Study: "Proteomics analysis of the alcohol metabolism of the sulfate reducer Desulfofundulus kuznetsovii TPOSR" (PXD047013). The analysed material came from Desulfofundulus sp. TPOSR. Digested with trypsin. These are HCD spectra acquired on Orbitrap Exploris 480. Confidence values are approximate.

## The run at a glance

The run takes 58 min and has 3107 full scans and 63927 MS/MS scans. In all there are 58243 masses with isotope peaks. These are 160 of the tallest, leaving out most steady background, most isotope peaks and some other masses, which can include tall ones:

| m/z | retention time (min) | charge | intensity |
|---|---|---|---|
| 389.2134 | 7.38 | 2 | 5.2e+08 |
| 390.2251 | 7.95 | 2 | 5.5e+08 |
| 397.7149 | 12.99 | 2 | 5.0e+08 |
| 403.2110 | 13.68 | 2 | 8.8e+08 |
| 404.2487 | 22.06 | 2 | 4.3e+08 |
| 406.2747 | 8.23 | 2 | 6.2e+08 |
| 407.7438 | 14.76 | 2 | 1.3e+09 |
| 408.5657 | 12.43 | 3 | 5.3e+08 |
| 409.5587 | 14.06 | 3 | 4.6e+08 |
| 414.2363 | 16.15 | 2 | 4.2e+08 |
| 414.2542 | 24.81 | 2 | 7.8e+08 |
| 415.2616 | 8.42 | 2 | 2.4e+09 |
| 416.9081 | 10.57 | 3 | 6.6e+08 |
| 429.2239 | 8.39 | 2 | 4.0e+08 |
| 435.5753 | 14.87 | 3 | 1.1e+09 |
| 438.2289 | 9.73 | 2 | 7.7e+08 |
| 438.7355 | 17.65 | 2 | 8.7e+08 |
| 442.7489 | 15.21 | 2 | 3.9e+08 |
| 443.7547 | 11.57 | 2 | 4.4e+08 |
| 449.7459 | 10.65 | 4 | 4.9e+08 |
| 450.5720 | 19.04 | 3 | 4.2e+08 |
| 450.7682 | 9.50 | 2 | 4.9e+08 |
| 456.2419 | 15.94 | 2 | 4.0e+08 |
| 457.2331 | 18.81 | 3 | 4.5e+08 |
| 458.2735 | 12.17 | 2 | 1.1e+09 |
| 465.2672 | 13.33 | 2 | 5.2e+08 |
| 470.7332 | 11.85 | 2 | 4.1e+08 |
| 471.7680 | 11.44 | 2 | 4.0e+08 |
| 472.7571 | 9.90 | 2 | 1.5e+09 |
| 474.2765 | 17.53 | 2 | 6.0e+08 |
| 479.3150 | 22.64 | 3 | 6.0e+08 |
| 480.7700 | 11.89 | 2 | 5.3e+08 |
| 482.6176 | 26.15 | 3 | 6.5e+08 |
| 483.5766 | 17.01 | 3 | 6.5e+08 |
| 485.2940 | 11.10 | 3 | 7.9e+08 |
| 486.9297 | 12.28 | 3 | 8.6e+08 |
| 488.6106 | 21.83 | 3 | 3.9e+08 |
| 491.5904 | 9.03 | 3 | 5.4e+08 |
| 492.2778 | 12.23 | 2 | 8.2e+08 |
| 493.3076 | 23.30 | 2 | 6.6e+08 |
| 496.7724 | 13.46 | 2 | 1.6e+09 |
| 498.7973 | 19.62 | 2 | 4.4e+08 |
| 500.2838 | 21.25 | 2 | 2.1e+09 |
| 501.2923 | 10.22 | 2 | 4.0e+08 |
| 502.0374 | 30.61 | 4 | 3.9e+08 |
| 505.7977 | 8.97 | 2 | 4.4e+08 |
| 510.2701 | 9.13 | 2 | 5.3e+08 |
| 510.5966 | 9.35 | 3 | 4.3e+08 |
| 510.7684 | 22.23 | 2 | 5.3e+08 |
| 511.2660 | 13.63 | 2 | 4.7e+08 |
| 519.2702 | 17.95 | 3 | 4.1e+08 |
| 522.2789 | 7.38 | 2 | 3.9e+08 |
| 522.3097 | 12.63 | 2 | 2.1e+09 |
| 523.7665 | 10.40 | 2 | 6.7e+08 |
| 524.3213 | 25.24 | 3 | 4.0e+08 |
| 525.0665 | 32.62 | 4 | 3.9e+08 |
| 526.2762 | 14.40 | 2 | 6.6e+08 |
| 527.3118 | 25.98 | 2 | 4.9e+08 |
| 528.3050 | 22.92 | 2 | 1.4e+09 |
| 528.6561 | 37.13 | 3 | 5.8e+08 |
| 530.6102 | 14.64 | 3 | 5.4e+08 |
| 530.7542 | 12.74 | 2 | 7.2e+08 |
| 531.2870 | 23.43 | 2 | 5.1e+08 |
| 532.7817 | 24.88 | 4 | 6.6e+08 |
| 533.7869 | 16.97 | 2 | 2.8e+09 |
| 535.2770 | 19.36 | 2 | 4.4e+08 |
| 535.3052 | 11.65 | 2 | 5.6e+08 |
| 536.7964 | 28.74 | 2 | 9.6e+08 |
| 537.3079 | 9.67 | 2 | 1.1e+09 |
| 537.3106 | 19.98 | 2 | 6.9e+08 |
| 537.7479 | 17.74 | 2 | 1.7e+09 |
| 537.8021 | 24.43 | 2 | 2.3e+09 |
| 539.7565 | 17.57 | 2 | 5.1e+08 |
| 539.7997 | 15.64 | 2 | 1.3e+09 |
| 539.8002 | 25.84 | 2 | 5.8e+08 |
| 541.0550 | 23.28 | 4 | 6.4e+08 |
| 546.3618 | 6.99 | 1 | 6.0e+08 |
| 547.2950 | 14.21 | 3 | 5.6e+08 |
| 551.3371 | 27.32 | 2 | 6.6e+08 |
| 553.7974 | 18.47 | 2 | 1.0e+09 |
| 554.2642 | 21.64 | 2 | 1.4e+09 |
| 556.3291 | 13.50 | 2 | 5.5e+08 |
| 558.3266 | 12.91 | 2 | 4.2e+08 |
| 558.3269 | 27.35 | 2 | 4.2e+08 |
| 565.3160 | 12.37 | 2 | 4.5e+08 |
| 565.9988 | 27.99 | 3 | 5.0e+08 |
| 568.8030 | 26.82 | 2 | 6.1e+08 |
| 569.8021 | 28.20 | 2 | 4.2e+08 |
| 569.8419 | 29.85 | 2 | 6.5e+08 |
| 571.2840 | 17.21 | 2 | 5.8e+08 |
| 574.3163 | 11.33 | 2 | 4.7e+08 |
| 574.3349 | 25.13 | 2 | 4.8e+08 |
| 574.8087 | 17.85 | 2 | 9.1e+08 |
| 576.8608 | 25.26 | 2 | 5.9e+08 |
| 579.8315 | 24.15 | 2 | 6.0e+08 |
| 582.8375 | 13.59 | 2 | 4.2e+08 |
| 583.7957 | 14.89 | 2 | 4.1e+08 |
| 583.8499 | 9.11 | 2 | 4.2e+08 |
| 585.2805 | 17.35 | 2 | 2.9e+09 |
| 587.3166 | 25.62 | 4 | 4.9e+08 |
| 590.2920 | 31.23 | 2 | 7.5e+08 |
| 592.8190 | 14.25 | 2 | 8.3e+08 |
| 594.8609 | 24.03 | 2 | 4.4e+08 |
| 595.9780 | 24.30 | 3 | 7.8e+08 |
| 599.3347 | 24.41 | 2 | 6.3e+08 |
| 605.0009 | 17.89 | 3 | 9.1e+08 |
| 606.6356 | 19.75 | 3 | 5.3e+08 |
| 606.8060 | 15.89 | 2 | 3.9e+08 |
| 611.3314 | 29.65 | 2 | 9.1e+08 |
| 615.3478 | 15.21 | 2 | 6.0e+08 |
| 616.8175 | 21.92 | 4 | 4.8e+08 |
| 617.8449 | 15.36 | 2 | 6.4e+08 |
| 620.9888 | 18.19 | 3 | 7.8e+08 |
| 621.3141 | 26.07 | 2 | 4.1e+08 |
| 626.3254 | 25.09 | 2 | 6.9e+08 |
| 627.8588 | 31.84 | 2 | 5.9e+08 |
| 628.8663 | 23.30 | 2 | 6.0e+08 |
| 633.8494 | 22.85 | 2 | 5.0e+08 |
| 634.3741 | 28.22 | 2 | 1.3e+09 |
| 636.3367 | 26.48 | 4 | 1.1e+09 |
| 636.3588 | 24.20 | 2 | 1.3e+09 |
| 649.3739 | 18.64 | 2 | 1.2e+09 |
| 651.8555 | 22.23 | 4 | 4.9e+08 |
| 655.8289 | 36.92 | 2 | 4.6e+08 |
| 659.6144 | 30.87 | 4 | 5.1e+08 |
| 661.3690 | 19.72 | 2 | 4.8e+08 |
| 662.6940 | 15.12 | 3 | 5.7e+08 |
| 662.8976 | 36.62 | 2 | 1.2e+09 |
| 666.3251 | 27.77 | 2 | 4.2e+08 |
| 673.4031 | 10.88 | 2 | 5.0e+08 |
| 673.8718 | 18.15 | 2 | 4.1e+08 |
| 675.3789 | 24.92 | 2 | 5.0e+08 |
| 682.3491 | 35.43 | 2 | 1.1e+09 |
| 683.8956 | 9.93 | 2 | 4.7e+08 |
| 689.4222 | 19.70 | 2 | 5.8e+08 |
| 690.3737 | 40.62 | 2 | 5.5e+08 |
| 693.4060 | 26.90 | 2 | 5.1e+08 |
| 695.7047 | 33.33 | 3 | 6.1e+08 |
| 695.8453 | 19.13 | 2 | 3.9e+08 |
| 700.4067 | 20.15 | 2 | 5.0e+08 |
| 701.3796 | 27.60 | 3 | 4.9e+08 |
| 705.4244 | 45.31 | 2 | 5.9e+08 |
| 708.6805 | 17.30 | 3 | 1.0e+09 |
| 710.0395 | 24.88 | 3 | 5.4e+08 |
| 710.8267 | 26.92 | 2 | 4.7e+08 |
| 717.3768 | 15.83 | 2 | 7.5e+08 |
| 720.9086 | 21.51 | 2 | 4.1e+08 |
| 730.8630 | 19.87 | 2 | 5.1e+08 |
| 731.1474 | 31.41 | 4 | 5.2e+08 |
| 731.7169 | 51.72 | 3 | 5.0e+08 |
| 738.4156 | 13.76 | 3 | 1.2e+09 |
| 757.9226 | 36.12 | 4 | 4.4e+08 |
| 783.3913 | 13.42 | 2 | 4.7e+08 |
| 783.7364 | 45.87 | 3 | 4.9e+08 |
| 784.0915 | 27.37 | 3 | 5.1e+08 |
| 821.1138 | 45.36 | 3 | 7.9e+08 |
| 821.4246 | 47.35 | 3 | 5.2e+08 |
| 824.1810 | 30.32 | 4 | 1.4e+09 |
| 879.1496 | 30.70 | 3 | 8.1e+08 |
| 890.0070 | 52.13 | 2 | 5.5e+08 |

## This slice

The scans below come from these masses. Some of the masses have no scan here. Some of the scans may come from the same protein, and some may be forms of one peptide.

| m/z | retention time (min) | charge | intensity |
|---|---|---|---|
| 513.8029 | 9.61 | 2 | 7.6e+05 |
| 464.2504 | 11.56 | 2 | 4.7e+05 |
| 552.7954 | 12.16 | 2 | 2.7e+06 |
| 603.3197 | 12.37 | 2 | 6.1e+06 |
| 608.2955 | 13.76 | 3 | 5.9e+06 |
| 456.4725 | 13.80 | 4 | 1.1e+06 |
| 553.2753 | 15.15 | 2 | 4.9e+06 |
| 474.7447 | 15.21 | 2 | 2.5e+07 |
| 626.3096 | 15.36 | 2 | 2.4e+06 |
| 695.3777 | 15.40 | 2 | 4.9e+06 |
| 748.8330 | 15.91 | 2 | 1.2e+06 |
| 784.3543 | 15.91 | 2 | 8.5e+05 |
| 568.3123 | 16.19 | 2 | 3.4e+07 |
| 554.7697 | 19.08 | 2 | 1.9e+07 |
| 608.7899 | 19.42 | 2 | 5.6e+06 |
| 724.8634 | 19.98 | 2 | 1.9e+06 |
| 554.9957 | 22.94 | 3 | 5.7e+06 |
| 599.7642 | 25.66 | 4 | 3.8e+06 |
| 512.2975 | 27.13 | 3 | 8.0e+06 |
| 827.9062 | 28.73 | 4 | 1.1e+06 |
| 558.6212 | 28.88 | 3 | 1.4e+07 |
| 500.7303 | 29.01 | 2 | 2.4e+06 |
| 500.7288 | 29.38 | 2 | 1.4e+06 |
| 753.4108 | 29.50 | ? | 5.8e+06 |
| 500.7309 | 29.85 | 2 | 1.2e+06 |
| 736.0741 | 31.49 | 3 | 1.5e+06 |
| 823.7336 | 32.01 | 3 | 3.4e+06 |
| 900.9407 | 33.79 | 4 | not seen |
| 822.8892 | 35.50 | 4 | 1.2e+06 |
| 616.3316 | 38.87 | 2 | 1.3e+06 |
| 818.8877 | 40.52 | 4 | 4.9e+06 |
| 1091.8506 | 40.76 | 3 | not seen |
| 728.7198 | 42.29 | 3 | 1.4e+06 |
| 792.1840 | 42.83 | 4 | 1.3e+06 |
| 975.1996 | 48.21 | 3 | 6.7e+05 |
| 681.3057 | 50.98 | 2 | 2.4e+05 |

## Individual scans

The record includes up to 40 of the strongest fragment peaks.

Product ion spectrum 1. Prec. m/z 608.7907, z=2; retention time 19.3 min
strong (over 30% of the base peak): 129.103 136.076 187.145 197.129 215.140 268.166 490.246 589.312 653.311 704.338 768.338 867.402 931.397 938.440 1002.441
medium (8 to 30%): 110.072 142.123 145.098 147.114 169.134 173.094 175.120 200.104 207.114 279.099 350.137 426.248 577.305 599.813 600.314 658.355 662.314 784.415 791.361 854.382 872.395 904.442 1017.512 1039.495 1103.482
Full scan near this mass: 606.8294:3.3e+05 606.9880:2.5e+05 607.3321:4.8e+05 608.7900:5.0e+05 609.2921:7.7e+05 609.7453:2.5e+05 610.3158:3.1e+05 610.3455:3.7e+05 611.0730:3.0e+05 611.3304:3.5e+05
Best match: LTAYDYPM(+15.99)AR (90%) / LTAYDYP(+15.99)MAR (10%)
Peak identities (best match): 175.120 [y1], 490.246 [y4], 653.311 [y5], 768.338 [y6], 931.397 [y7], 1002.441 [y8], 1103.482 [y9], 215.140 [b2], 426.248 [y4-CH4SO], 589.312 [y5-CH4SO], 704.338 [y6-CH4SO], 867.402 [y7-CH4SO], 938.440 [y8-CH4SO], 1039.495 [y9-CH4SO], 197.129 [b2-H2O], 268.166 [b3-H2O], 187.145 [a2], 145.098 [internal TA-CO], 173.094 [internal TA], 279.099 [internal YD], 350.137 [internal AYD], 136.076 [imm. Y]

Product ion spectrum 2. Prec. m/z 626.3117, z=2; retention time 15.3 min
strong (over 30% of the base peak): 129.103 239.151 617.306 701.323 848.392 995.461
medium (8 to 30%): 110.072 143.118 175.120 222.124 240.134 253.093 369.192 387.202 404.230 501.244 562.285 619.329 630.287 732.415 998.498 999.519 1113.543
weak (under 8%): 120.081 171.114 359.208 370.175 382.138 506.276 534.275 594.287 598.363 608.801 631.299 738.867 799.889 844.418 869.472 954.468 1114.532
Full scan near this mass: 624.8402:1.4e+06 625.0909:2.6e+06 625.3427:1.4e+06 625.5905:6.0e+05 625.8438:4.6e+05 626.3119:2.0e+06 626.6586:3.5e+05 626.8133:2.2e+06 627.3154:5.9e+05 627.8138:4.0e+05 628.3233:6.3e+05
Best match: QKFFAENPDR (99%)
Peak identities: 175.120 [y1], 387.202 [y3], 501.244 [y4], 630.287 [y5], 701.323 [y6], 848.392 [y7], 995.461 [y8], 562.285 [y9^2], 404.230 [b3], 369.192 [y3-H2O], 370.175 [y3-NH3], 239.151 [b2-H2O], 240.134 [b2-NH3], 534.275 [b4-NH3], 617.306 [prec-H2O^2], 120.081 [imm. F]
Probably co-isolated: HDEHLALMER, charge 2, m/z 625.80; its peaks: 253.093 [b2], 382.138 [b3], 619.329 [y5], 732.415 [y6], 869.472 [y7], 1113.543 [y9]

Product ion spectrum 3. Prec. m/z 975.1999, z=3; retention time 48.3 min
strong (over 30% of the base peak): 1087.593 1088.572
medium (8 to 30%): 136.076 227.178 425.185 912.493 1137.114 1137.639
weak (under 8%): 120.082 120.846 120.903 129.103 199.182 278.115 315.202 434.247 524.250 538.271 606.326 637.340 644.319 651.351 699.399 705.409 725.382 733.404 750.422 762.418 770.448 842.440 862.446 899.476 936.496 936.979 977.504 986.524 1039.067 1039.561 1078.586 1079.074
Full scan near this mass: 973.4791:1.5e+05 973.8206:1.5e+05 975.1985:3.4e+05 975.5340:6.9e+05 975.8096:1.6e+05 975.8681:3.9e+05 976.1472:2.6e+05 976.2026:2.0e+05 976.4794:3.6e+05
Best match: ILYNFIPPYN(+0.98)ATVVDKLQAAGTVMVGK (40%) / ILYNFIPPYNATVVDKLQ(+0.98)AAGTVMVGK (10%)
Peak identities (best match): 434.247 [y4], 762.418 [y8], 1137.114 [y22^2], 227.178 [b2], 651.351 [b5], 129.103 [y1-H2O], 199.182 [a2], 120.082 [imm. F], 136.076 [imm. Y]

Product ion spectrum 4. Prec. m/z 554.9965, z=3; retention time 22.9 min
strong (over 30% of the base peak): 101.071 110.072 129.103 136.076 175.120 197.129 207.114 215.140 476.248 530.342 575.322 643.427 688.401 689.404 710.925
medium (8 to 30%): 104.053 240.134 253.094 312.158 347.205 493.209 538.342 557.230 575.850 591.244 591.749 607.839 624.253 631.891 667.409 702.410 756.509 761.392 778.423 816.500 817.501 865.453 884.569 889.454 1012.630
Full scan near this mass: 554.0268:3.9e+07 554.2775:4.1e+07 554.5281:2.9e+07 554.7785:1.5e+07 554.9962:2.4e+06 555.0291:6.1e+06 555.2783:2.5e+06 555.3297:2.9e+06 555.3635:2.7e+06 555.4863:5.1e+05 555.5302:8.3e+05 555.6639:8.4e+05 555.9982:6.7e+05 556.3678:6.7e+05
Best match: ELSALHQQIINLRK (99%)
Peak identities: 530.342 [y4], 643.427 [y5], 756.509 [y6], 884.569 [y7], 1012.630 [y8], 631.891 [y10^2], 667.409 [y11^2], 710.925 [y12^2], 129.103 [y1-H2O], 702.410 [y12-NH3^2], 312.158 [b3-H2O], 761.392 [b7-H2O], 889.454 [b8-H2O], 215.140 [a2], 101.071 [imm. Q], 110.072 [imm. H]
Probably co-isolated: AYDHHMLDQSAQKIVETAR, charge 4, m/z 554.03; its peaks: 175.120 [y1], 347.205 [y3], 476.248 [y4], 624.253 [b5], 688.401 [y6], 816.500 [y7]

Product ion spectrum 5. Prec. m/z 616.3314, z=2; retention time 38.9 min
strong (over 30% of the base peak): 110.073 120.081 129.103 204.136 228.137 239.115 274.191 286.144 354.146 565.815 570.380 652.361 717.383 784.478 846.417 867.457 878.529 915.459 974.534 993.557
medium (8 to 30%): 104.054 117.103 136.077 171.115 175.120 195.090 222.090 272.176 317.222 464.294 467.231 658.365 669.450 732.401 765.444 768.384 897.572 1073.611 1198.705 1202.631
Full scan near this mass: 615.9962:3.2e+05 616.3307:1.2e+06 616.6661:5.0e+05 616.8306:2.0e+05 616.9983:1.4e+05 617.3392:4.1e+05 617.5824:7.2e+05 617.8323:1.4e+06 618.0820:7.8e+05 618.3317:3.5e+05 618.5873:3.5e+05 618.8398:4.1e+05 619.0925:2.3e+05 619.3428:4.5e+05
Best match: THDLLGMFLGK (99%)
Peak identities: 204.136 [y2], 317.222 [y3], 464.294 [y4], 652.361 [y6], 765.444 [y7], 878.529 [y8], 993.557 [y9], 565.815 [y10^2], 239.115 [b2], 354.146 [b3], 467.231 [b4], 768.384 [b7], 915.459 [b8], 129.103 [y1-H2O], 171.115 [internal LG], 104.054 [imm. M], 110.073 [imm. H], 120.081 [imm. F]

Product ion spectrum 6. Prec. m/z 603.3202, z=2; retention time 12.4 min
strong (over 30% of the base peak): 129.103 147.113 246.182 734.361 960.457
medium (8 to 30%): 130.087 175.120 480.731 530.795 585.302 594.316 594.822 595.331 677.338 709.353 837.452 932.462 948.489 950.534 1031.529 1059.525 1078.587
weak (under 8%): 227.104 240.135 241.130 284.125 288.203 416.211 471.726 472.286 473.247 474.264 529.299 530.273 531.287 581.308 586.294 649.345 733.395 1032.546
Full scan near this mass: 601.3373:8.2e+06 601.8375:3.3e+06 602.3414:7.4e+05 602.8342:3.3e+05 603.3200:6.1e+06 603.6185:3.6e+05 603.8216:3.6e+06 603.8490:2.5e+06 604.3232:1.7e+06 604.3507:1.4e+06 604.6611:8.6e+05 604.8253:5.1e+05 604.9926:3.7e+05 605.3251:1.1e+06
Best match: TRSQGFGPEVK (99%)
Peak identities: 147.113 [y1], 246.182 [y2], 529.299 [y5], 733.395 [y7], 948.489 [y9], 473.247 [b4], 530.273 [b5], 677.338 [b6], 734.361 [b7], 416.211 [b8^2], 960.457 [b9], 480.731 [b9^2], 1059.525 [b10], 129.103 [y1-H2O], 130.087 [y1-NH3], 241.130 [b2-NH3], 471.726 [b9-H2O^2], 649.345 [a6], 932.462 [a9], 1031.529 [a10], 594.316 [prec-H2O^2], 227.104 [internal PE], 284.125 [internal GPE], 594.822 [prec-H2O^2+i]

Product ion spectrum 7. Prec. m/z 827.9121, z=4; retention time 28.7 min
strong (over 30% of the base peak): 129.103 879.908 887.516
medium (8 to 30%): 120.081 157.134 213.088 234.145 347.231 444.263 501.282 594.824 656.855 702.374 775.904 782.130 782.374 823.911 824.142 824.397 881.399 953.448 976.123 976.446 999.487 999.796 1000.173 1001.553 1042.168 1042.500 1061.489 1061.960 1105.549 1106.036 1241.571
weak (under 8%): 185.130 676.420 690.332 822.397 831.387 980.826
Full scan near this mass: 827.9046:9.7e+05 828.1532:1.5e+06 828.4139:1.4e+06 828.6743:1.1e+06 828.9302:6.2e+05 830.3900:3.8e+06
Best match: ALKAYREEVQSGAFPGPEHGFDMSEEVLSK (90%)
Peak identities: 234.145 [y2], 347.231 [y3], 1241.571 [y11], 831.387 [y15^2], 879.908 [y16^2], 953.448 [y17^2], 1042.168 [y28^3], 185.130 [b2], 594.824 [b10^2], 702.374 [b13^2], 775.904 [b14^2], 129.103 [y1-H2O], 157.134 [a2], 120.081 [imm. F], 1042.500 [y28^3+i]

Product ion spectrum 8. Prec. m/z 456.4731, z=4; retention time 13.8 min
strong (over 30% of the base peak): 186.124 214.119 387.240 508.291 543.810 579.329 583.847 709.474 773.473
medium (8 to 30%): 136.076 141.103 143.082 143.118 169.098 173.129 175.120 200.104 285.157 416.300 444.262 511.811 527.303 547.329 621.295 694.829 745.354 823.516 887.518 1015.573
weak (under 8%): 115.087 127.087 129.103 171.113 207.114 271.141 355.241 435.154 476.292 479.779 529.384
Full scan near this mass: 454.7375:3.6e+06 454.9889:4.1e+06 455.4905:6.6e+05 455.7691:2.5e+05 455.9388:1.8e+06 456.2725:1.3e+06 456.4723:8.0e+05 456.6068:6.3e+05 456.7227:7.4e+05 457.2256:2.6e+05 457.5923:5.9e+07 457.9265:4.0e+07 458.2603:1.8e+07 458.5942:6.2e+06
Best match: VAYTFEQHTDYHRR (90%)
Peak identities: 175.120 [y1], 621.295 [y9^2], 694.829 [y10^2], 745.354 [y11^2], 171.113 [b2], 143.118 [a2], 136.076 [imm. Y]

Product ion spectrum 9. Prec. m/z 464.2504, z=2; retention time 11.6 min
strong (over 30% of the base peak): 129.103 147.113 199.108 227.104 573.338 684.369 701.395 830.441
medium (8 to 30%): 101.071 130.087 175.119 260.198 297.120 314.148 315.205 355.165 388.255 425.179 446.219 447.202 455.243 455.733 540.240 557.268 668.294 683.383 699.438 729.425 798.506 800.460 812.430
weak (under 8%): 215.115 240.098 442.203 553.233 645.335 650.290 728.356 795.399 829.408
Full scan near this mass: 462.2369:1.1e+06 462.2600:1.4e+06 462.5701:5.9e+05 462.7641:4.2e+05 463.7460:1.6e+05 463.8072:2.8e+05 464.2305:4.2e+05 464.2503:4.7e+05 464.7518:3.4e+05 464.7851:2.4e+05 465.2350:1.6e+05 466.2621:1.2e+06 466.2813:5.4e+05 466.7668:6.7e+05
Best match: PEQGQQIK (99%)
Peak identities: 147.113 [y1], 260.198 [y2], 388.255 [y3], 573.338 [y5], 701.395 [y6], 830.441 [y7], 227.104 [b2], 355.165 [b3], 540.240 [b5], 668.294 [b6], 129.103 [y1-H2O], 130.087 [y1-NH3], 684.369 [y6-NH3], 812.430 [y7-H2O], 650.290 [b6-H2O], 199.108 [a2], 455.243 [prec-H2O^2], 455.733 [prec-NH3^2], 314.148 [internal QGQ], 442.203 [internal QGQQ], 101.071 [imm. Q]

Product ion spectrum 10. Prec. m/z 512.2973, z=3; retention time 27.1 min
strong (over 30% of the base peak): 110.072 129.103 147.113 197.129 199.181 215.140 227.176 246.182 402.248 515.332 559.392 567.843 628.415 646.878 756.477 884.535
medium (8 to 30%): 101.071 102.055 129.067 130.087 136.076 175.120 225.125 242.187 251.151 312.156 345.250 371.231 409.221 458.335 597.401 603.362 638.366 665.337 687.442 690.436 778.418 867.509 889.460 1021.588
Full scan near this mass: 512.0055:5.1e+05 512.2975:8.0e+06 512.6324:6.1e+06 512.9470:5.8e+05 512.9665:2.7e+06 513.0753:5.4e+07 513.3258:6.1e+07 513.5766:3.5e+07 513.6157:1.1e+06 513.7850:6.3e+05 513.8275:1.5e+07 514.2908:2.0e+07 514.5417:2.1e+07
Relative to scan 4, the neutral mass is about 128.10 Da lighter. Moved by the same mass: scan 4's y4 to 402.248 (y3 here), y5 to 515.332 (y4 here), y6 to 628.415 (y5 here), y7 to 756.477 (y6 here), y8 to 884.535 (y7 here).
Best match: ELSALHQQIINLR (99%)
Peak identities: 175.120 [y1], 402.248 [y3], 515.332 [y4], 628.415 [y5], 756.477 [y6], 884.535 [y7], 1021.588 [y8], 567.843 [y9^2], 603.362 [y10^2], 646.878 [y11^2], 867.509 [y7-NH3], 638.366 [y11-NH3^2], 225.125 [b2-H2O], 312.156 [b3-H2O], 889.460 [b8-H2O], 102.055 [a1], 215.140 [a2], 251.151 [internal LH], 409.221 [internal SALH], 101.071 [imm. Q], 110.072 [imm. H]
Probably co-isolated: ILLKEPIKQLGEQTLVVK, charge 4, m/z 513.07; its peaks: 147.113 [y1], 227.176 [b2], 246.182 [y2], 345.250 [y3], 458.335 [y4], 597.401 [b5], 687.442 [y6]

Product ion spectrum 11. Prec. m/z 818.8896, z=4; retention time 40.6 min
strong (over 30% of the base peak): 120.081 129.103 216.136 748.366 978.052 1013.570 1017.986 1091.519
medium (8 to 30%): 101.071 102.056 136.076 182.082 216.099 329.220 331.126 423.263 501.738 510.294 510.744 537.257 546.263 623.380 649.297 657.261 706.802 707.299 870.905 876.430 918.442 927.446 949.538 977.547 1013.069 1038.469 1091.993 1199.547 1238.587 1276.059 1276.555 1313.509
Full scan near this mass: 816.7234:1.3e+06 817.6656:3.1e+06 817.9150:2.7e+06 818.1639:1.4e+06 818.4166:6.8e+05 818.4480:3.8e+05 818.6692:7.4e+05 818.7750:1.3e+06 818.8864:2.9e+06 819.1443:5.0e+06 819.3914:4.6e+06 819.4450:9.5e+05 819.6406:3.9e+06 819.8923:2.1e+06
Best match: AYREEVQSGAFPGPEHGFDMSEEVLSKLY (90%)
Peak identities: 182.082 [y1], 423.263 [y3], 510.294 [y4], 623.380 [y5], 1017.986 [y18^2], 918.442 [y25^3], 649.297 [b5], 748.366 [b6], 876.430 [b7], 510.744 [b9^2], 1091.519 [b10], 546.263 [b10^2], 1238.587 [b11], 1276.059 [b23^2], 501.738 [b9-H2O^2], 537.257 [b10-H2O^2], 216.099 [internal QS], 216.136 [internal SK], 329.220 [internal LSK], 101.071 [imm. Q], 102.056 [imm. E], 120.081 [imm. F], 136.076 [imm. Y], 1276.555 [b23^2+i]

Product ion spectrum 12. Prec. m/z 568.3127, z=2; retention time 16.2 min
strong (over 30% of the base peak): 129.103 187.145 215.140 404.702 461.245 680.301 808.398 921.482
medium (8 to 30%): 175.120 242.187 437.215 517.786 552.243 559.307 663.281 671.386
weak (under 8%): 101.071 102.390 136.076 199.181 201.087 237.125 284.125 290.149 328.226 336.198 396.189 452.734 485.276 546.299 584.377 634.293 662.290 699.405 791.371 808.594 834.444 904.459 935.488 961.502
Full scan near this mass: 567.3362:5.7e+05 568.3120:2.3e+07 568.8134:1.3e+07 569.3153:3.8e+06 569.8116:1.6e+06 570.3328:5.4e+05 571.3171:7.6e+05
Best match: TLIKQDFDR (99%)
Peak identities: 175.120 [y1], 290.149 [y2], 437.215 [y3], 552.243 [y4], 680.301 [y5], 808.398 [y6], 404.702 [y6^2], 921.482 [y7], 461.245 [y7^2], 517.786 [y8^2], 215.140 [b2], 328.226 [b3], 584.377 [b5], 699.405 [b6], 961.502 [b8], 662.290 [y5-H2O], 663.281 [y5-NH3], 791.371 [y6-NH3], 396.189 [y6-NH3^2], 904.459 [y7-NH3], 452.734 [y7-NH3^2], 187.145 [a2], 559.307 [prec-H2O^2], 242.187 [internal IK], 485.276 [internal IKQD], 101.071 [imm. Q]

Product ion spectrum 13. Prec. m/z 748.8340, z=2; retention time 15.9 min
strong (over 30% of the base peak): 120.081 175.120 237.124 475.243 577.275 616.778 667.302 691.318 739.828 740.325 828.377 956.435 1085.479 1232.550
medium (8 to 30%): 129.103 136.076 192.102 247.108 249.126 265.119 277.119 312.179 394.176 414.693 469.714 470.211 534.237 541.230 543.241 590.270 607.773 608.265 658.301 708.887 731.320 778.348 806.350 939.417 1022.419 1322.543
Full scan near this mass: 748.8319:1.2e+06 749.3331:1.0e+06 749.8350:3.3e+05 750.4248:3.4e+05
Best match: YTFEQHTDYHR (99%)
Peak identities: 175.120 [y1], 312.179 [y2], 475.243 [y3], 590.270 [y4], 691.318 [y5], 828.377 [y6], 414.693 [y6^2], 956.435 [y7], 1085.479 [y8], 543.241 [y8^2], 1232.550 [y9], 616.778 [y9^2], 667.302 [y10^2], 265.119 [b2], 541.230 [b4], 806.350 [b6], 1022.419 [b8], 1322.543 [b10], 939.417 [y7-NH3], 469.714 [y7-H2O^2], 470.211 [y7-NH3^2], 534.237 [y8-H2O^2], 607.773 [y9-H2O^2], 608.265 [y9-NH3^2], 658.301 [y10-H2O^2], 247.108 [b2-H2O], 394.176 [b3-H2O], 237.124 [a2], 739.828 [prec-H2O^2], 740.325 [prec-NH3^2], 249.126 [internal TF], 277.119 [internal FE], 120.081 [imm. F], 136.076 [imm. Y]

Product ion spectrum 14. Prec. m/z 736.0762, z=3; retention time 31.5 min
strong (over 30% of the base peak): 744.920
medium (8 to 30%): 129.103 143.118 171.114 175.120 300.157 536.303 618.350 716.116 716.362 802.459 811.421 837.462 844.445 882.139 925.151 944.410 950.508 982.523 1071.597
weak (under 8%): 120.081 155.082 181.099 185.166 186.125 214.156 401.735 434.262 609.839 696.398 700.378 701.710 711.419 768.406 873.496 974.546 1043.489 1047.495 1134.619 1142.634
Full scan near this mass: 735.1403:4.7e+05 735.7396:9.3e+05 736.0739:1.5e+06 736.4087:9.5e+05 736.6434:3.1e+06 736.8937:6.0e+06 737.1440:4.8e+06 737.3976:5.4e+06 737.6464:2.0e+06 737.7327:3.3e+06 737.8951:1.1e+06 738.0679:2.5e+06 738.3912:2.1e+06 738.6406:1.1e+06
Best match: AFEKFDVLLAPTAPSPAFKR at M+1 (90%)
Peak identities: 175.120 [y1], 802.459 [y7], 401.735 [y7^2], 873.496 [y8], 974.546 [y9], 1071.597 [y10], 536.303 [y10^2], 1142.634 [y11], 950.508 [b8], 1134.619 [b10], 120.081 [imm. F]

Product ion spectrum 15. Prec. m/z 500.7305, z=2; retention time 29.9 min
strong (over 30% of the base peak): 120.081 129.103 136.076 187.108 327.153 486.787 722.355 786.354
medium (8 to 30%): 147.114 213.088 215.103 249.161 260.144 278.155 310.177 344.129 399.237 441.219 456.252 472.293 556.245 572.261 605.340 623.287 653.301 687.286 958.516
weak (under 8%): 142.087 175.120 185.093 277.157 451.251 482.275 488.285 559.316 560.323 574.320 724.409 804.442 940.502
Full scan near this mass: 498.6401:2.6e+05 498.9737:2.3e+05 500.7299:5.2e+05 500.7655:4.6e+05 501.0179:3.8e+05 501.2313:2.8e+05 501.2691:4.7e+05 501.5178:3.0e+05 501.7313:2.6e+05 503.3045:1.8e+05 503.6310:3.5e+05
Best match: DVVDM(+15.99)FMK (65%) / DVVDMFM(+15.99)K (30%)
Peak identities (best match): 147.114 [y1], 278.155 [y2], 572.261 [y4], 687.286 [y5], 786.354 [y6], 215.103 [b2], 129.103 [y1-H2O], 260.144 [y2-H2O], 623.287 [y5-CH4SO], 722.355 [y6-CH4SO], 187.108 [a2], 120.081 [imm. F]
Probably co-isolated: YLKERNPVFSLPDMKY, charge 4, m/z 500.77; its peaks: 277.157 [b2], 310.177 [y2], 441.219 [y3], 556.245 [y4], 653.301 [y5], 804.442 [b6]

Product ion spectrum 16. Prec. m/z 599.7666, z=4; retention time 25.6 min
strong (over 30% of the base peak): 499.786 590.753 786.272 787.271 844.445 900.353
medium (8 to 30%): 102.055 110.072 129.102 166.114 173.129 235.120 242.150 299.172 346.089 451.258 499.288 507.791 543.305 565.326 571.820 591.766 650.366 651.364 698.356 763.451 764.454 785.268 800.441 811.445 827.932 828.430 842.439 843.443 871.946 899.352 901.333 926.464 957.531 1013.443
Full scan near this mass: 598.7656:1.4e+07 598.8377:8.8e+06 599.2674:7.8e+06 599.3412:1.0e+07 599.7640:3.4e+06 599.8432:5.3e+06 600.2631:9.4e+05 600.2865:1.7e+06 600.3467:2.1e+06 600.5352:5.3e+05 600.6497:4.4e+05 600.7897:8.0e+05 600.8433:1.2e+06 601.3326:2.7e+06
Best match: unknown

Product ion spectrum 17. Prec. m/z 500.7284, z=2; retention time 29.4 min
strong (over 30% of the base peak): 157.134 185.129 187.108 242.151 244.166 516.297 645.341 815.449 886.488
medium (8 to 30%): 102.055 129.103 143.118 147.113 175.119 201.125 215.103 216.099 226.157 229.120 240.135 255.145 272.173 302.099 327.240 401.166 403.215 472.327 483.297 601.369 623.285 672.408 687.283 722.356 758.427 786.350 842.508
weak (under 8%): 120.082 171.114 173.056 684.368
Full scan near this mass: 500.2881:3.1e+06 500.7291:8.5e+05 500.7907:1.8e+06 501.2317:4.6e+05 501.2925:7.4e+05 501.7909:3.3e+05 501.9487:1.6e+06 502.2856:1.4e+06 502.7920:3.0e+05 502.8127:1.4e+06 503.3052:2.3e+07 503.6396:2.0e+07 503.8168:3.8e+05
Best match: DVVDM(+15.99)FMK (50%) / DVVDMFM(+15.99)K (40%)
Peak identities (best match): 147.113 [y1], 687.283 [y5], 786.350 [y6], 215.103 [b2], 129.103 [y1-H2O], 623.285 [y5-CH4SO], 722.356 [y6-CH4SO], 187.108 [a2], 120.082 [imm. F]

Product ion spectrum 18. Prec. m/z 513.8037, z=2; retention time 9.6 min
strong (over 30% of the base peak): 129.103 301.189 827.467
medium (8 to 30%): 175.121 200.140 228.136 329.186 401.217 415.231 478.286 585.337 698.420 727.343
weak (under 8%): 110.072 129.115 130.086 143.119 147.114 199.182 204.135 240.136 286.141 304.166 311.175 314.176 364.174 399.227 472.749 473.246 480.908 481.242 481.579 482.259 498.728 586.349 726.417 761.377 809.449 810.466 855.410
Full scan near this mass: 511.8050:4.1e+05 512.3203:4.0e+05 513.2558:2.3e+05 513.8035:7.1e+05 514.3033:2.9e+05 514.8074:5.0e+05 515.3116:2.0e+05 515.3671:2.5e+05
Best match: AKELAVNPGK (99%)
Peak identities: 147.114 [y1], 204.135 [y2], 301.189 [y3], 415.231 [y4], 585.337 [y6], 698.420 [y7], 827.467 [y8], 478.286 [y9^2], 200.140 [b2], 329.186 [b3], 726.417 [b7], 129.103 [y1-H2O], 130.086 [y1-NH3], 809.449 [y8-H2O], 311.175 [b3-H2O]

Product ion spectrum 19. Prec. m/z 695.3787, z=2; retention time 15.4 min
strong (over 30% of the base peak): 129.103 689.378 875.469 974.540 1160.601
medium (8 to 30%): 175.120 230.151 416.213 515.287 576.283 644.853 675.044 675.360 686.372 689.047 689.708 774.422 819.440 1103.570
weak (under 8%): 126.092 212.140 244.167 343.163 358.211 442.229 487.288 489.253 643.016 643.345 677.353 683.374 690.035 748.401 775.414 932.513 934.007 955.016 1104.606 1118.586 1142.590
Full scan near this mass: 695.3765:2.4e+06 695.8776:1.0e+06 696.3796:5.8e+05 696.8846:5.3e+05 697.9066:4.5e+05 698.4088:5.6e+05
Best match: TKGEVTVVSMGGPK (99%)
Peak identities: 244.167 [y2], 358.211 [y4], 489.253 [y5], 576.283 [y6], 675.360 [y7], 774.422 [y8], 875.469 [y9], 974.540 [y10], 1103.570 [y11], 1160.601 [y12], 644.853 [y13^2], 230.151 [b2], 416.213 [b4], 515.287 [b5], 129.103 [y1-H2O], 1142.590 [y12-H2O], 212.140 [b2-H2O], 487.288 [a5], 686.372 [prec-H2O^2]

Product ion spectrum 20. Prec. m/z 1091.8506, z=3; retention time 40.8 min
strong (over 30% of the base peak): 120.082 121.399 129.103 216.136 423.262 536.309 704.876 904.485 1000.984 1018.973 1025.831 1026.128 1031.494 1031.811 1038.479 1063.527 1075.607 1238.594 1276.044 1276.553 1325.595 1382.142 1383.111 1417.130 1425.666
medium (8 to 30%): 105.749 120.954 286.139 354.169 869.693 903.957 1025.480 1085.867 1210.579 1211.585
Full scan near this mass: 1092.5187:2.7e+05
Best match: AYREEVQSGAFPGPEHGFDMSEEVLSKLY at M+1 (45%)
Peak identities: 423.262 [y3], 1238.594 [b11], 1276.044 [b23^2], 1325.595 [b24^2], 1382.142 [b25^2], 1425.666 [b26^2], 1417.130 [b26-NH3^2], 1085.867 [prec-NH3^3], 120.082 [imm. F], 1276.553 [b23^2+i]

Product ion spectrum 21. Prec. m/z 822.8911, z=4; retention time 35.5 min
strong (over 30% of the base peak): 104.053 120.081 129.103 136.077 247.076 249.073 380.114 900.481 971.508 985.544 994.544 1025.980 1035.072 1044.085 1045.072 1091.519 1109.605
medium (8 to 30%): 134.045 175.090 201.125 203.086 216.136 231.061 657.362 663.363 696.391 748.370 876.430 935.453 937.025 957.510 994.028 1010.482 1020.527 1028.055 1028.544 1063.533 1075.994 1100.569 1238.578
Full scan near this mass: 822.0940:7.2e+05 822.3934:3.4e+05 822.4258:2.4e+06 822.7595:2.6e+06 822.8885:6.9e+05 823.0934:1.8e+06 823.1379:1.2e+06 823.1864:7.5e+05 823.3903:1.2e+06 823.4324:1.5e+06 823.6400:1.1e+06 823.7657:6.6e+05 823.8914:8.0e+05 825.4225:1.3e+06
Compared with scan 11, this peptide measures about 16.01 Da heavier. The peaks in common include that scan's b6, b7, b10 and b11. Shifted by that mass, divided by the ion's charge: that scan's y18^2 to 1025.980.
Best match: AYREEVQSGAFPGPEHGFDM(+15.99)SEEVLSKLY (60%)
Peak identities: 1025.980 [y18^2], 748.370 [b6], 876.430 [b7], 1091.519 [b10], 1238.578 [b11], 104.053 [imm. M], 120.081 [imm. F], 136.077 [imm. Y]

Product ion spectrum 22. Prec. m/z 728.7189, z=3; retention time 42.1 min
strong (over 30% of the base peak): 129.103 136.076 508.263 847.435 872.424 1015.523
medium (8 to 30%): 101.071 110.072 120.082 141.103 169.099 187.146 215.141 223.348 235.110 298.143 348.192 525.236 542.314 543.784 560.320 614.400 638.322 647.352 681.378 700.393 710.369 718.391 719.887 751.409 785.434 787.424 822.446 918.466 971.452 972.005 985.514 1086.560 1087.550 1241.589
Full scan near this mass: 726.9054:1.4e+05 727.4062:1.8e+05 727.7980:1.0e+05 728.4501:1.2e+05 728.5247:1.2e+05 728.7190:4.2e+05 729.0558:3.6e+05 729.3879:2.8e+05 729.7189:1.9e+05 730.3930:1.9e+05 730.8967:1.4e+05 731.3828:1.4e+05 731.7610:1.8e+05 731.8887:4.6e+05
Best match: YALPTYYLIAPAEASSNLAR (99%)
Peak identities: 560.320 [y5], 647.352 [y6], 718.391 [y7], 847.435 [y8], 918.466 [y9], 1015.523 [y10], 508.263 [y10^2], 1086.560 [y11], 543.784 [y11^2], 235.110 [b2], 348.192 [b3], 872.424 [b7], 985.514 [b8], 542.314 [y5-H2O], 141.103 [internal AP-CO], 169.099 [internal AP], 298.143 [internal PAE], 525.236 [internal PTYY], 638.322 [internal PTYYL], 751.409 [internal PTYYLI], 136.076 [imm. Y]

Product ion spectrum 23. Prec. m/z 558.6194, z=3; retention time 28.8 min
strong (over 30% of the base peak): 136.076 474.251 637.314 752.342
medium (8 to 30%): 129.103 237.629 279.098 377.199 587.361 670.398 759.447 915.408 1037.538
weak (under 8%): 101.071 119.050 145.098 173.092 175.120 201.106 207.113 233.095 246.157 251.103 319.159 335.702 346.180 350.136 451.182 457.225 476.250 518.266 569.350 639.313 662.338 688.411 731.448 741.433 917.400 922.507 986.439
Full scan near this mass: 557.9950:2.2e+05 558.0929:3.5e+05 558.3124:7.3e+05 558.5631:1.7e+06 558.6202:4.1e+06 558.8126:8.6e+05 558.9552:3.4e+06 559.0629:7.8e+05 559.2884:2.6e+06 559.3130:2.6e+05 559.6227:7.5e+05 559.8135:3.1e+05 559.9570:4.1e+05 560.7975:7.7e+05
Best match: KITMLTAYDYPMAR (99%)
Peak identities: 175.120 [y1], 246.157 [y2], 377.199 [y3], 474.251 [y4], 237.629 [y4^2], 637.314 [y5], 319.159 [y5^2], 752.342 [y6], 915.408 [y7], 986.439 [y8], 587.361 [b5], 688.411 [b6], 759.447 [b7], 922.507 [b8], 1037.538 [b9], 457.225 [y4-NH3], 569.350 [b5-H2O], 670.398 [b6-H2O], 335.702 [b6-H2O^2], 741.433 [b7-H2O], 731.448 [a7], 145.098 [internal TA-CO], 173.092 [internal TA], 233.095 [internal TM], 251.103 [internal YD-CO], 279.098 [internal YD], 346.180 [internal ITM], 350.136 [internal AYD], 451.182 [internal TAYD], 136.076 [imm. Y]

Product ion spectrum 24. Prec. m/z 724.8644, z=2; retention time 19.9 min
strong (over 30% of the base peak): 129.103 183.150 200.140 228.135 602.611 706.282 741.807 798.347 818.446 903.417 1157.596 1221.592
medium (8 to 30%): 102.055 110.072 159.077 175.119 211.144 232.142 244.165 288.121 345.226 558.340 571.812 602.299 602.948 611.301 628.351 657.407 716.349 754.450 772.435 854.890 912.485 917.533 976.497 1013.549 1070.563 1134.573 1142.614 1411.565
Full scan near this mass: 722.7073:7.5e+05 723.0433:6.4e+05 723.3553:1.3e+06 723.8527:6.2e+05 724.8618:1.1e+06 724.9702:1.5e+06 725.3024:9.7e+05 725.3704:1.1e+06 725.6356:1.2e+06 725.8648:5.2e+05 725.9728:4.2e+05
Best match: none found

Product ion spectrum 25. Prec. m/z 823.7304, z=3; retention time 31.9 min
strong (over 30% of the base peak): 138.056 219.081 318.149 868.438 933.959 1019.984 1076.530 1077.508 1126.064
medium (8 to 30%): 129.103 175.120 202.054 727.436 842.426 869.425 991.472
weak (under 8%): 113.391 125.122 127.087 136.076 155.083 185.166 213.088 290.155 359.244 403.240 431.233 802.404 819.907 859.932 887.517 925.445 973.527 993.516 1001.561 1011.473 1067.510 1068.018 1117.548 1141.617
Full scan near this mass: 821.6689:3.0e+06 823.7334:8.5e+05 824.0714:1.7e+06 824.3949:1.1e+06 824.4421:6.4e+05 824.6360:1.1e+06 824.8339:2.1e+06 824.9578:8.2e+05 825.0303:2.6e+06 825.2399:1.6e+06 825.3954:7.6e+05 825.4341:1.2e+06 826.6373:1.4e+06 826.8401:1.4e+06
Best match: AM(+15.99)VIGDMPFMSYHISREEALR (99%)
Peak identities: 175.120 [y1], 359.244 [y3], 819.907 [y13^2], 868.438 [y14^2], 933.959 [y15^2], 991.472 [y16^2], 1019.984 [y17^2], 1076.530 [y18^2], 1126.064 [y19^2], 219.081 [b2], 318.149 [b3], 431.233 [b4], 859.932 [y14-NH3^2], 925.445 [y15-NH3^2], 1011.473 [y17-NH3^2], 1067.510 [y18-H2O^2], 1068.018 [y18-NH3^2], 1117.548 [y19-NH3^2], 155.083 [b2-CH4SO], 290.155 [a3], 403.240 [a4], 802.404 [prec-CH4SO^3], 136.076 [imm. Y]

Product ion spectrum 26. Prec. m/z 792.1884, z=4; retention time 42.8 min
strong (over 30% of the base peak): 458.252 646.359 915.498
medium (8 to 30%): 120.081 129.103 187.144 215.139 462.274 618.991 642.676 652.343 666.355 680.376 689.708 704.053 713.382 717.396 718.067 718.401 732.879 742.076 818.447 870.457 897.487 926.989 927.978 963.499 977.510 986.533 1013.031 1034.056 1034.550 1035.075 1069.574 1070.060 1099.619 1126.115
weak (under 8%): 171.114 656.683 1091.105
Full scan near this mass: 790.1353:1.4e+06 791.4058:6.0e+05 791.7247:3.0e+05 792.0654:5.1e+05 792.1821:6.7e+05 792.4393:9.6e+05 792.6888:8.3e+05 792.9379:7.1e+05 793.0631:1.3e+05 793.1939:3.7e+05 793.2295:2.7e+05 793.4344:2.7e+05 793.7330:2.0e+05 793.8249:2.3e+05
Best match: TLIKQDFDRAFEKFDVLLAPTAPSPAFK (90%)
Peak identities: 462.274 [y4], 646.359 [y6], 717.396 [y7], 818.447 [y8], 915.498 [y9], 458.252 [y9^2], 986.533 [y10], 1099.619 [y11], 215.139 [b2], 732.879 [b12^2], 870.457 [b14^2], 927.978 [b15^2], 618.991 [b15^3], 977.510 [b16^2], 1034.056 [b17^2], 689.708 [b17^3], 1126.115 [b19^2], 129.103 [y1-H2O], 897.487 [y9-H2O], 187.144 [a2], 120.081 [imm. F], 1034.550 [b17^2+i]

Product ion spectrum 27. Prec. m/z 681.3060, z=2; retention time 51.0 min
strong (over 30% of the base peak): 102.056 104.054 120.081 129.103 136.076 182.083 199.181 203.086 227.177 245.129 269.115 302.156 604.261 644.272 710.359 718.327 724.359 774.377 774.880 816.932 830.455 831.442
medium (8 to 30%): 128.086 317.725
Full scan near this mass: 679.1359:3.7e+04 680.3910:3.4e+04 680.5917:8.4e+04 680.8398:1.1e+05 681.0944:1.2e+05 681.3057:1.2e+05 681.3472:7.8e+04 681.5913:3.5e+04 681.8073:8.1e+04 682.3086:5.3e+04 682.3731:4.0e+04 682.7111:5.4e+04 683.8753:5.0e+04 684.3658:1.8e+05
Best match: AMVIGDMPFMSY (85%)
Peak identities: 182.083 [y1], 269.115 [y2], 203.086 [b2], 302.156 [b3], 718.327 [b7], 245.129 [internal PF], 104.054 [imm. M], 120.081 [imm. F], 136.076 [imm. Y]

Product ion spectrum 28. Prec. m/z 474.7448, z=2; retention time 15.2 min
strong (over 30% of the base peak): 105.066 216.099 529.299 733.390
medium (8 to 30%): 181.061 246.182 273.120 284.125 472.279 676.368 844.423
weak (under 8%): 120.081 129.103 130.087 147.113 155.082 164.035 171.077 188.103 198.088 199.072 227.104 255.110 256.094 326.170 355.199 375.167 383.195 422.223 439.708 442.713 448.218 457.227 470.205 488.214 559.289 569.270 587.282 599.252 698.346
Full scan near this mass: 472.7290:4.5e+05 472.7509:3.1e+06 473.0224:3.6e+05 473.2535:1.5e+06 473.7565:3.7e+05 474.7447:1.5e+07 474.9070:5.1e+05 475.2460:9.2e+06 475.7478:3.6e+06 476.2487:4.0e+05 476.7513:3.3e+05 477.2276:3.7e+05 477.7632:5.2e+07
Relative to scan 6, this peptide measures about 257.15 Da lighter. Recurring here: that scan's y1, y2, y5 and y7. Moved by the same mass: that scan's b4 to 216.099 (b2 here), b5 to 273.120 (b3 here).
Best match: SQGFGPEVK (99%)
Peak identities: 147.113 [y1], 246.182 [y2], 472.279 [y4], 529.299 [y5], 676.368 [y6], 733.390 [y7], 216.099 [b2], 273.120 [b3], 129.103 [y1-H2O], 130.087 [y1-NH3], 844.423 [y8-NH3], 422.223 [y8-H2O^2], 198.088 [b2-H2O], 199.072 [b2-NH3], 255.110 [b3-H2O], 256.094 [b3-NH3], 188.103 [a2], 155.082 [internal GP], 227.104 [internal PE], 284.125 [internal GPE], 326.170 [internal PEV], 383.195 [internal GPEV], 120.081 [imm. F]

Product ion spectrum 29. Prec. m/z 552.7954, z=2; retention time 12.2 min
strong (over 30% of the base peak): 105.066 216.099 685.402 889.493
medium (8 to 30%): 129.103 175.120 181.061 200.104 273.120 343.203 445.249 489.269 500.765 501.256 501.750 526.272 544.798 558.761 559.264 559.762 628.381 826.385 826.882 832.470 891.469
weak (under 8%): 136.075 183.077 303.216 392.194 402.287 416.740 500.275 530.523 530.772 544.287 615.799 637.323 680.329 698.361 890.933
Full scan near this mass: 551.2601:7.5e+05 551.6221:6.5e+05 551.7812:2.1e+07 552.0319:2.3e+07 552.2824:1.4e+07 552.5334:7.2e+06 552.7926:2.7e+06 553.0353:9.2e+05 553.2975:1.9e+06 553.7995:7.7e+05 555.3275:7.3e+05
Compared with scan 28, this peptide measures about 156.10 Da heavier. The peaks in common include scan 28's b2 and b3. Shifted by that mass: that scan's y1 to 303.216 (y2 here), y2 to 402.287 (y3 here), y4 to 628.381 (y5 here), y5 to 685.402 (y6 here), y6 to 832.470 (y7 here).
Best match: SQGFGPEVKR (99%)
Peak identities: 175.120 [y1], 303.216 [y2], 402.287 [y3], 628.381 [y5], 685.402 [y6], 343.203 [y6^2], 832.470 [y7], 416.740 [y7^2], 889.493 [y8], 445.249 [y8^2], 216.099 [b2], 273.120 [b3], 500.275 [y9-H2O^2], 500.765 [y9-NH3^2], 544.287 [prec-NH3^2]

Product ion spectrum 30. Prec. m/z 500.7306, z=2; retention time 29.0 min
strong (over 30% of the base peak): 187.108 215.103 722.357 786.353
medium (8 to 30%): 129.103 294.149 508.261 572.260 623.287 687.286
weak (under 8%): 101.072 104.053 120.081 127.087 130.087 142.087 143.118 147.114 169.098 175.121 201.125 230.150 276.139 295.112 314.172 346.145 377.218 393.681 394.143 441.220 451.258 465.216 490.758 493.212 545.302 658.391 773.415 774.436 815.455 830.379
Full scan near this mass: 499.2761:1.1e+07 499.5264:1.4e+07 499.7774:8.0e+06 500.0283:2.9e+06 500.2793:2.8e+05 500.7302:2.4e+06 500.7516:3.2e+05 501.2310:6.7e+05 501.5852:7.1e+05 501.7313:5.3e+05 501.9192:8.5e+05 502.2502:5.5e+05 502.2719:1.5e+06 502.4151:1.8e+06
Best match: DVVDMFM(+15.99)K (99%)
Peak identities: 147.114 [y1], 294.149 [y2], 441.220 [y3], 572.260 [y4], 687.286 [y5], 786.353 [y6], 393.681 [y6^2], 215.103 [b2], 314.172 [b3], 129.103 [y1-H2O], 130.087 [y1-NH3], 230.150 [y2-CH4SO], 276.139 [y2-H2O], 377.218 [y3-CH4SO], 508.261 [y4-CH4SO], 623.287 [y5-CH4SO], 722.357 [y6-CH4SO], 187.108 [a2], 295.112 [internal FM(+15.99)], 346.145 [internal VDM], 394.143 [internal DMF], 493.212 [internal VDMF], 104.053 [imm. M], 120.081 [imm. F]

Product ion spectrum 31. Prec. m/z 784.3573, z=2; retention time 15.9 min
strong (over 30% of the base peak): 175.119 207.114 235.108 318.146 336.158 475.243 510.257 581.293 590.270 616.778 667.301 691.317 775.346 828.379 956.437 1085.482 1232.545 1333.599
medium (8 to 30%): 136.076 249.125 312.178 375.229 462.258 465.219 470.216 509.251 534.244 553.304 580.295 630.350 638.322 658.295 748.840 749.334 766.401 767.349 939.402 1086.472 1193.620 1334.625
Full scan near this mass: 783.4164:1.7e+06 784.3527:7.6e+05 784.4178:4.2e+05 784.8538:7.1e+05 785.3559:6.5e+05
Against scan 13, this peptide measures about 71.05 Da heavier. The two peak together, so the shorter may have broken off the longer in the ion source. Shared peaks include that scan's y4, y5, y6, y7, y8, y9, y9^2 and y10^2. Moved by the same mass: scan 13's b2 to 336.158 (b3 here).
Best match: AYTFEQHTDYHR (99%)
Peak identities: 175.119 [y1], 312.178 [y2], 475.243 [y3], 590.270 [y4], 691.317 [y5], 828.379 [y6], 956.437 [y7], 1085.482 [y8], 1232.545 [y9], 616.778 [y9^2], 1333.599 [y10], 667.301 [y10^2], 748.840 [y11^2], 235.108 [b2], 336.158 [b3], 939.402 [y7-NH3], 658.295 [y10-H2O^2], 318.146 [b3-H2O], 465.219 [b4-H2O], 207.114 [a2], 775.346 [prec-H2O^2], 249.125 [internal TF], 136.076 [imm. Y]

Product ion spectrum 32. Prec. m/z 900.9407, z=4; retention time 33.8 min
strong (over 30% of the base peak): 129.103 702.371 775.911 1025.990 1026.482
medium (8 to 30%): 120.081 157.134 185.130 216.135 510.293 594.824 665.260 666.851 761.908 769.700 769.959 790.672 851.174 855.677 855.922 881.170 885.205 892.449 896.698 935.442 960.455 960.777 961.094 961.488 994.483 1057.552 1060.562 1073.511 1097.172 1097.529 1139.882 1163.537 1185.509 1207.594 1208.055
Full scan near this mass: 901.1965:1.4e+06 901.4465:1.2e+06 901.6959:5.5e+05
Compared with scan 7, the neutral mass is about 292.11 Da heavier. Recurring here: that scan's b2, b10^2, b13^2 and b14^2.
Best match: ALKAYREEVQSGAFPGPEHGFDM(+15.99)SEEVLSKLY (90%)
Peak identities: 510.293 [y4], 1025.990 [y18^2], 1163.537 [y21^2], 185.130 [b2], 1060.562 [b9], 594.824 [b10^2], 666.851 [b12^2], 702.371 [b13^2], 775.911 [b14^2], 960.455 [b26^3], 892.449 [b17-H2O^2], 157.134 [a2], 896.698 [prec-NH3^4], 120.081 [imm. F]

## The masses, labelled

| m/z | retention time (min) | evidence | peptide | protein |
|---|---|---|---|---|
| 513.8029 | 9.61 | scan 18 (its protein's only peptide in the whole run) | AKELAVNPGK | 4Fe-4S ferredoxin-type domain-containing protein (A0A1M6E9N3) (rests on one peptide) |
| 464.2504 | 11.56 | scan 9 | PEQGQQIK | DUF2680 domain-containing protein (A0A1M6CJ99) |
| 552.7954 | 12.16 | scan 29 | SQGFGPEVKR | gatA |
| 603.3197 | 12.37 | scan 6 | TRSQGFGPEVK | gatA |
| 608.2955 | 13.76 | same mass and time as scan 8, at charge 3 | VAYTFEQHTDYHRR | gatA |
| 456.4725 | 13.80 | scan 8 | VAYTFEQHTDYHRR | gatA |
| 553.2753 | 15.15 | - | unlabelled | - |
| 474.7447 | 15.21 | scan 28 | SQGFGPEVK | gatA |
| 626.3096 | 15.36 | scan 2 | QKFFAENPDR | DUF2680 domain-containing protein (A0A1M6CJ99) |
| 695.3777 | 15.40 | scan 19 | TKGEVTVVSMGGPK | Electron transfer flavoprotein domain-containing protein (A0A1M6A4J1) |
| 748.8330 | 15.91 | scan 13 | YTFEQHTDYHR | gatA |
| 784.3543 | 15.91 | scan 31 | AYTFEQHTDYHR | gatA |
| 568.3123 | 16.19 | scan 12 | TLIKQDFDR | gatA |
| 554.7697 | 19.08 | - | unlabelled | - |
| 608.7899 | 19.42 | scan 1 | LTAYDYPM(+15.99)AR (site uncertain) | panB |
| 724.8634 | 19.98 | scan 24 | unlabelled | - |
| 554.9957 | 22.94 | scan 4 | ELSALHQQIINLRK | DUF2680 domain-containing protein (A0A1M6CJ99) |
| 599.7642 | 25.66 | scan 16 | unlabelled | - |
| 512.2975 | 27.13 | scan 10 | ELSALHQQIINLR | DUF2680 domain-containing protein (A0A1M6CJ99) |
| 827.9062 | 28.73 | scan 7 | ALKAYREEVQSGAFPGPEHGFDMSEEVLSK | panB |
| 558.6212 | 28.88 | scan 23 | KITMLTAYDYPMAR | panB |
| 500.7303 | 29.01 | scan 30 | DVVDMFM(+15.99)K | gatA |
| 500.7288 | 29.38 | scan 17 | DVVDM(+15.99)FMK (site uncertain) | gatA |
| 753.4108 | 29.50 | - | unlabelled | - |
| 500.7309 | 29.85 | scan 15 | DVVDM(+15.99)FMK (site uncertain) | gatA |
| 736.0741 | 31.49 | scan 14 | AFEKFDVLLAPTAPSPAFKR at M+1 | gatA |
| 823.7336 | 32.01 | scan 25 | AM(+15.99)VIGDMPFMSYHISREEALR | panB |
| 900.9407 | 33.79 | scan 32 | ALKAYREEVQSGAFPGPEHGFDM(+15.99)SEEVLSKLY | panB |
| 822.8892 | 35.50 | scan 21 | AYREEVQSGAFPGPEHGFDM(+15.99)SEEVLSKLY (uncertain) | panB, if the peptide is right |
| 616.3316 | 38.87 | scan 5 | THDLLGMFLGK | panB |
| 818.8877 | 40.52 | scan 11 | AYREEVQSGAFPGPEHGFDMSEEVLSKLY | panB |
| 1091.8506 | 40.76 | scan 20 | AYREEVQSGAFPGPEHGFDMSEEVLSKLY at M+1 (only a guess) | panB, if the peptide is right |
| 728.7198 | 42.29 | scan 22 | YALPTYYLIAPAEASSNLAR | gatA |
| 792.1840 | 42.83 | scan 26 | TLIKQDFDRAFEKFDVLLAPTAPSPAFK | gatA |
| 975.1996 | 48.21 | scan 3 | ILYNFIPPYN(+0.98)ATVVDKLQAAGTVMVGK (only a guess) | a variant or close relative of gatA, if the peptide is right |
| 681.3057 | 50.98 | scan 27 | AMVIGDMPFMSY | panB |

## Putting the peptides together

- Scans 1, 5, 7, 11, 23, 25, 27 and 32: 8 peptides of 3-methyl-2-oxobutanoate hydroxymethyltransferase (panB, A0A1M6DZG1, Desulfofundulus thermosubterraneus). These scans cover residues 20-33, 81-101, 219-229 and 247-278 of its 278 residues. Scans 20 and 21 may belong here too.
- Scans 2, 4, 9 and 10: 4 peptides of DUF2680 domain-containing protein (SAMN02745219_00700, A0A1M6CJ99, Desulfofundulus thermosubterraneus). These scans cover residues 37-50, 64-71 and 78-87 of its 133 residues.
- Scans 6, 8, 12, 13, 14, 15, 17, 22, 26, 28, 29, 30 and 31: 11 peptides of Glutamyl-tRNA(Gln) amidotransferase subunit A (gatA, A0A1M6ITT8, Desulfofundulus thermosubterraneus). These scans cover residues 305-324, 339-358, 384-412 and 469-482 of its 486 residues. Scan 3 may belong here too.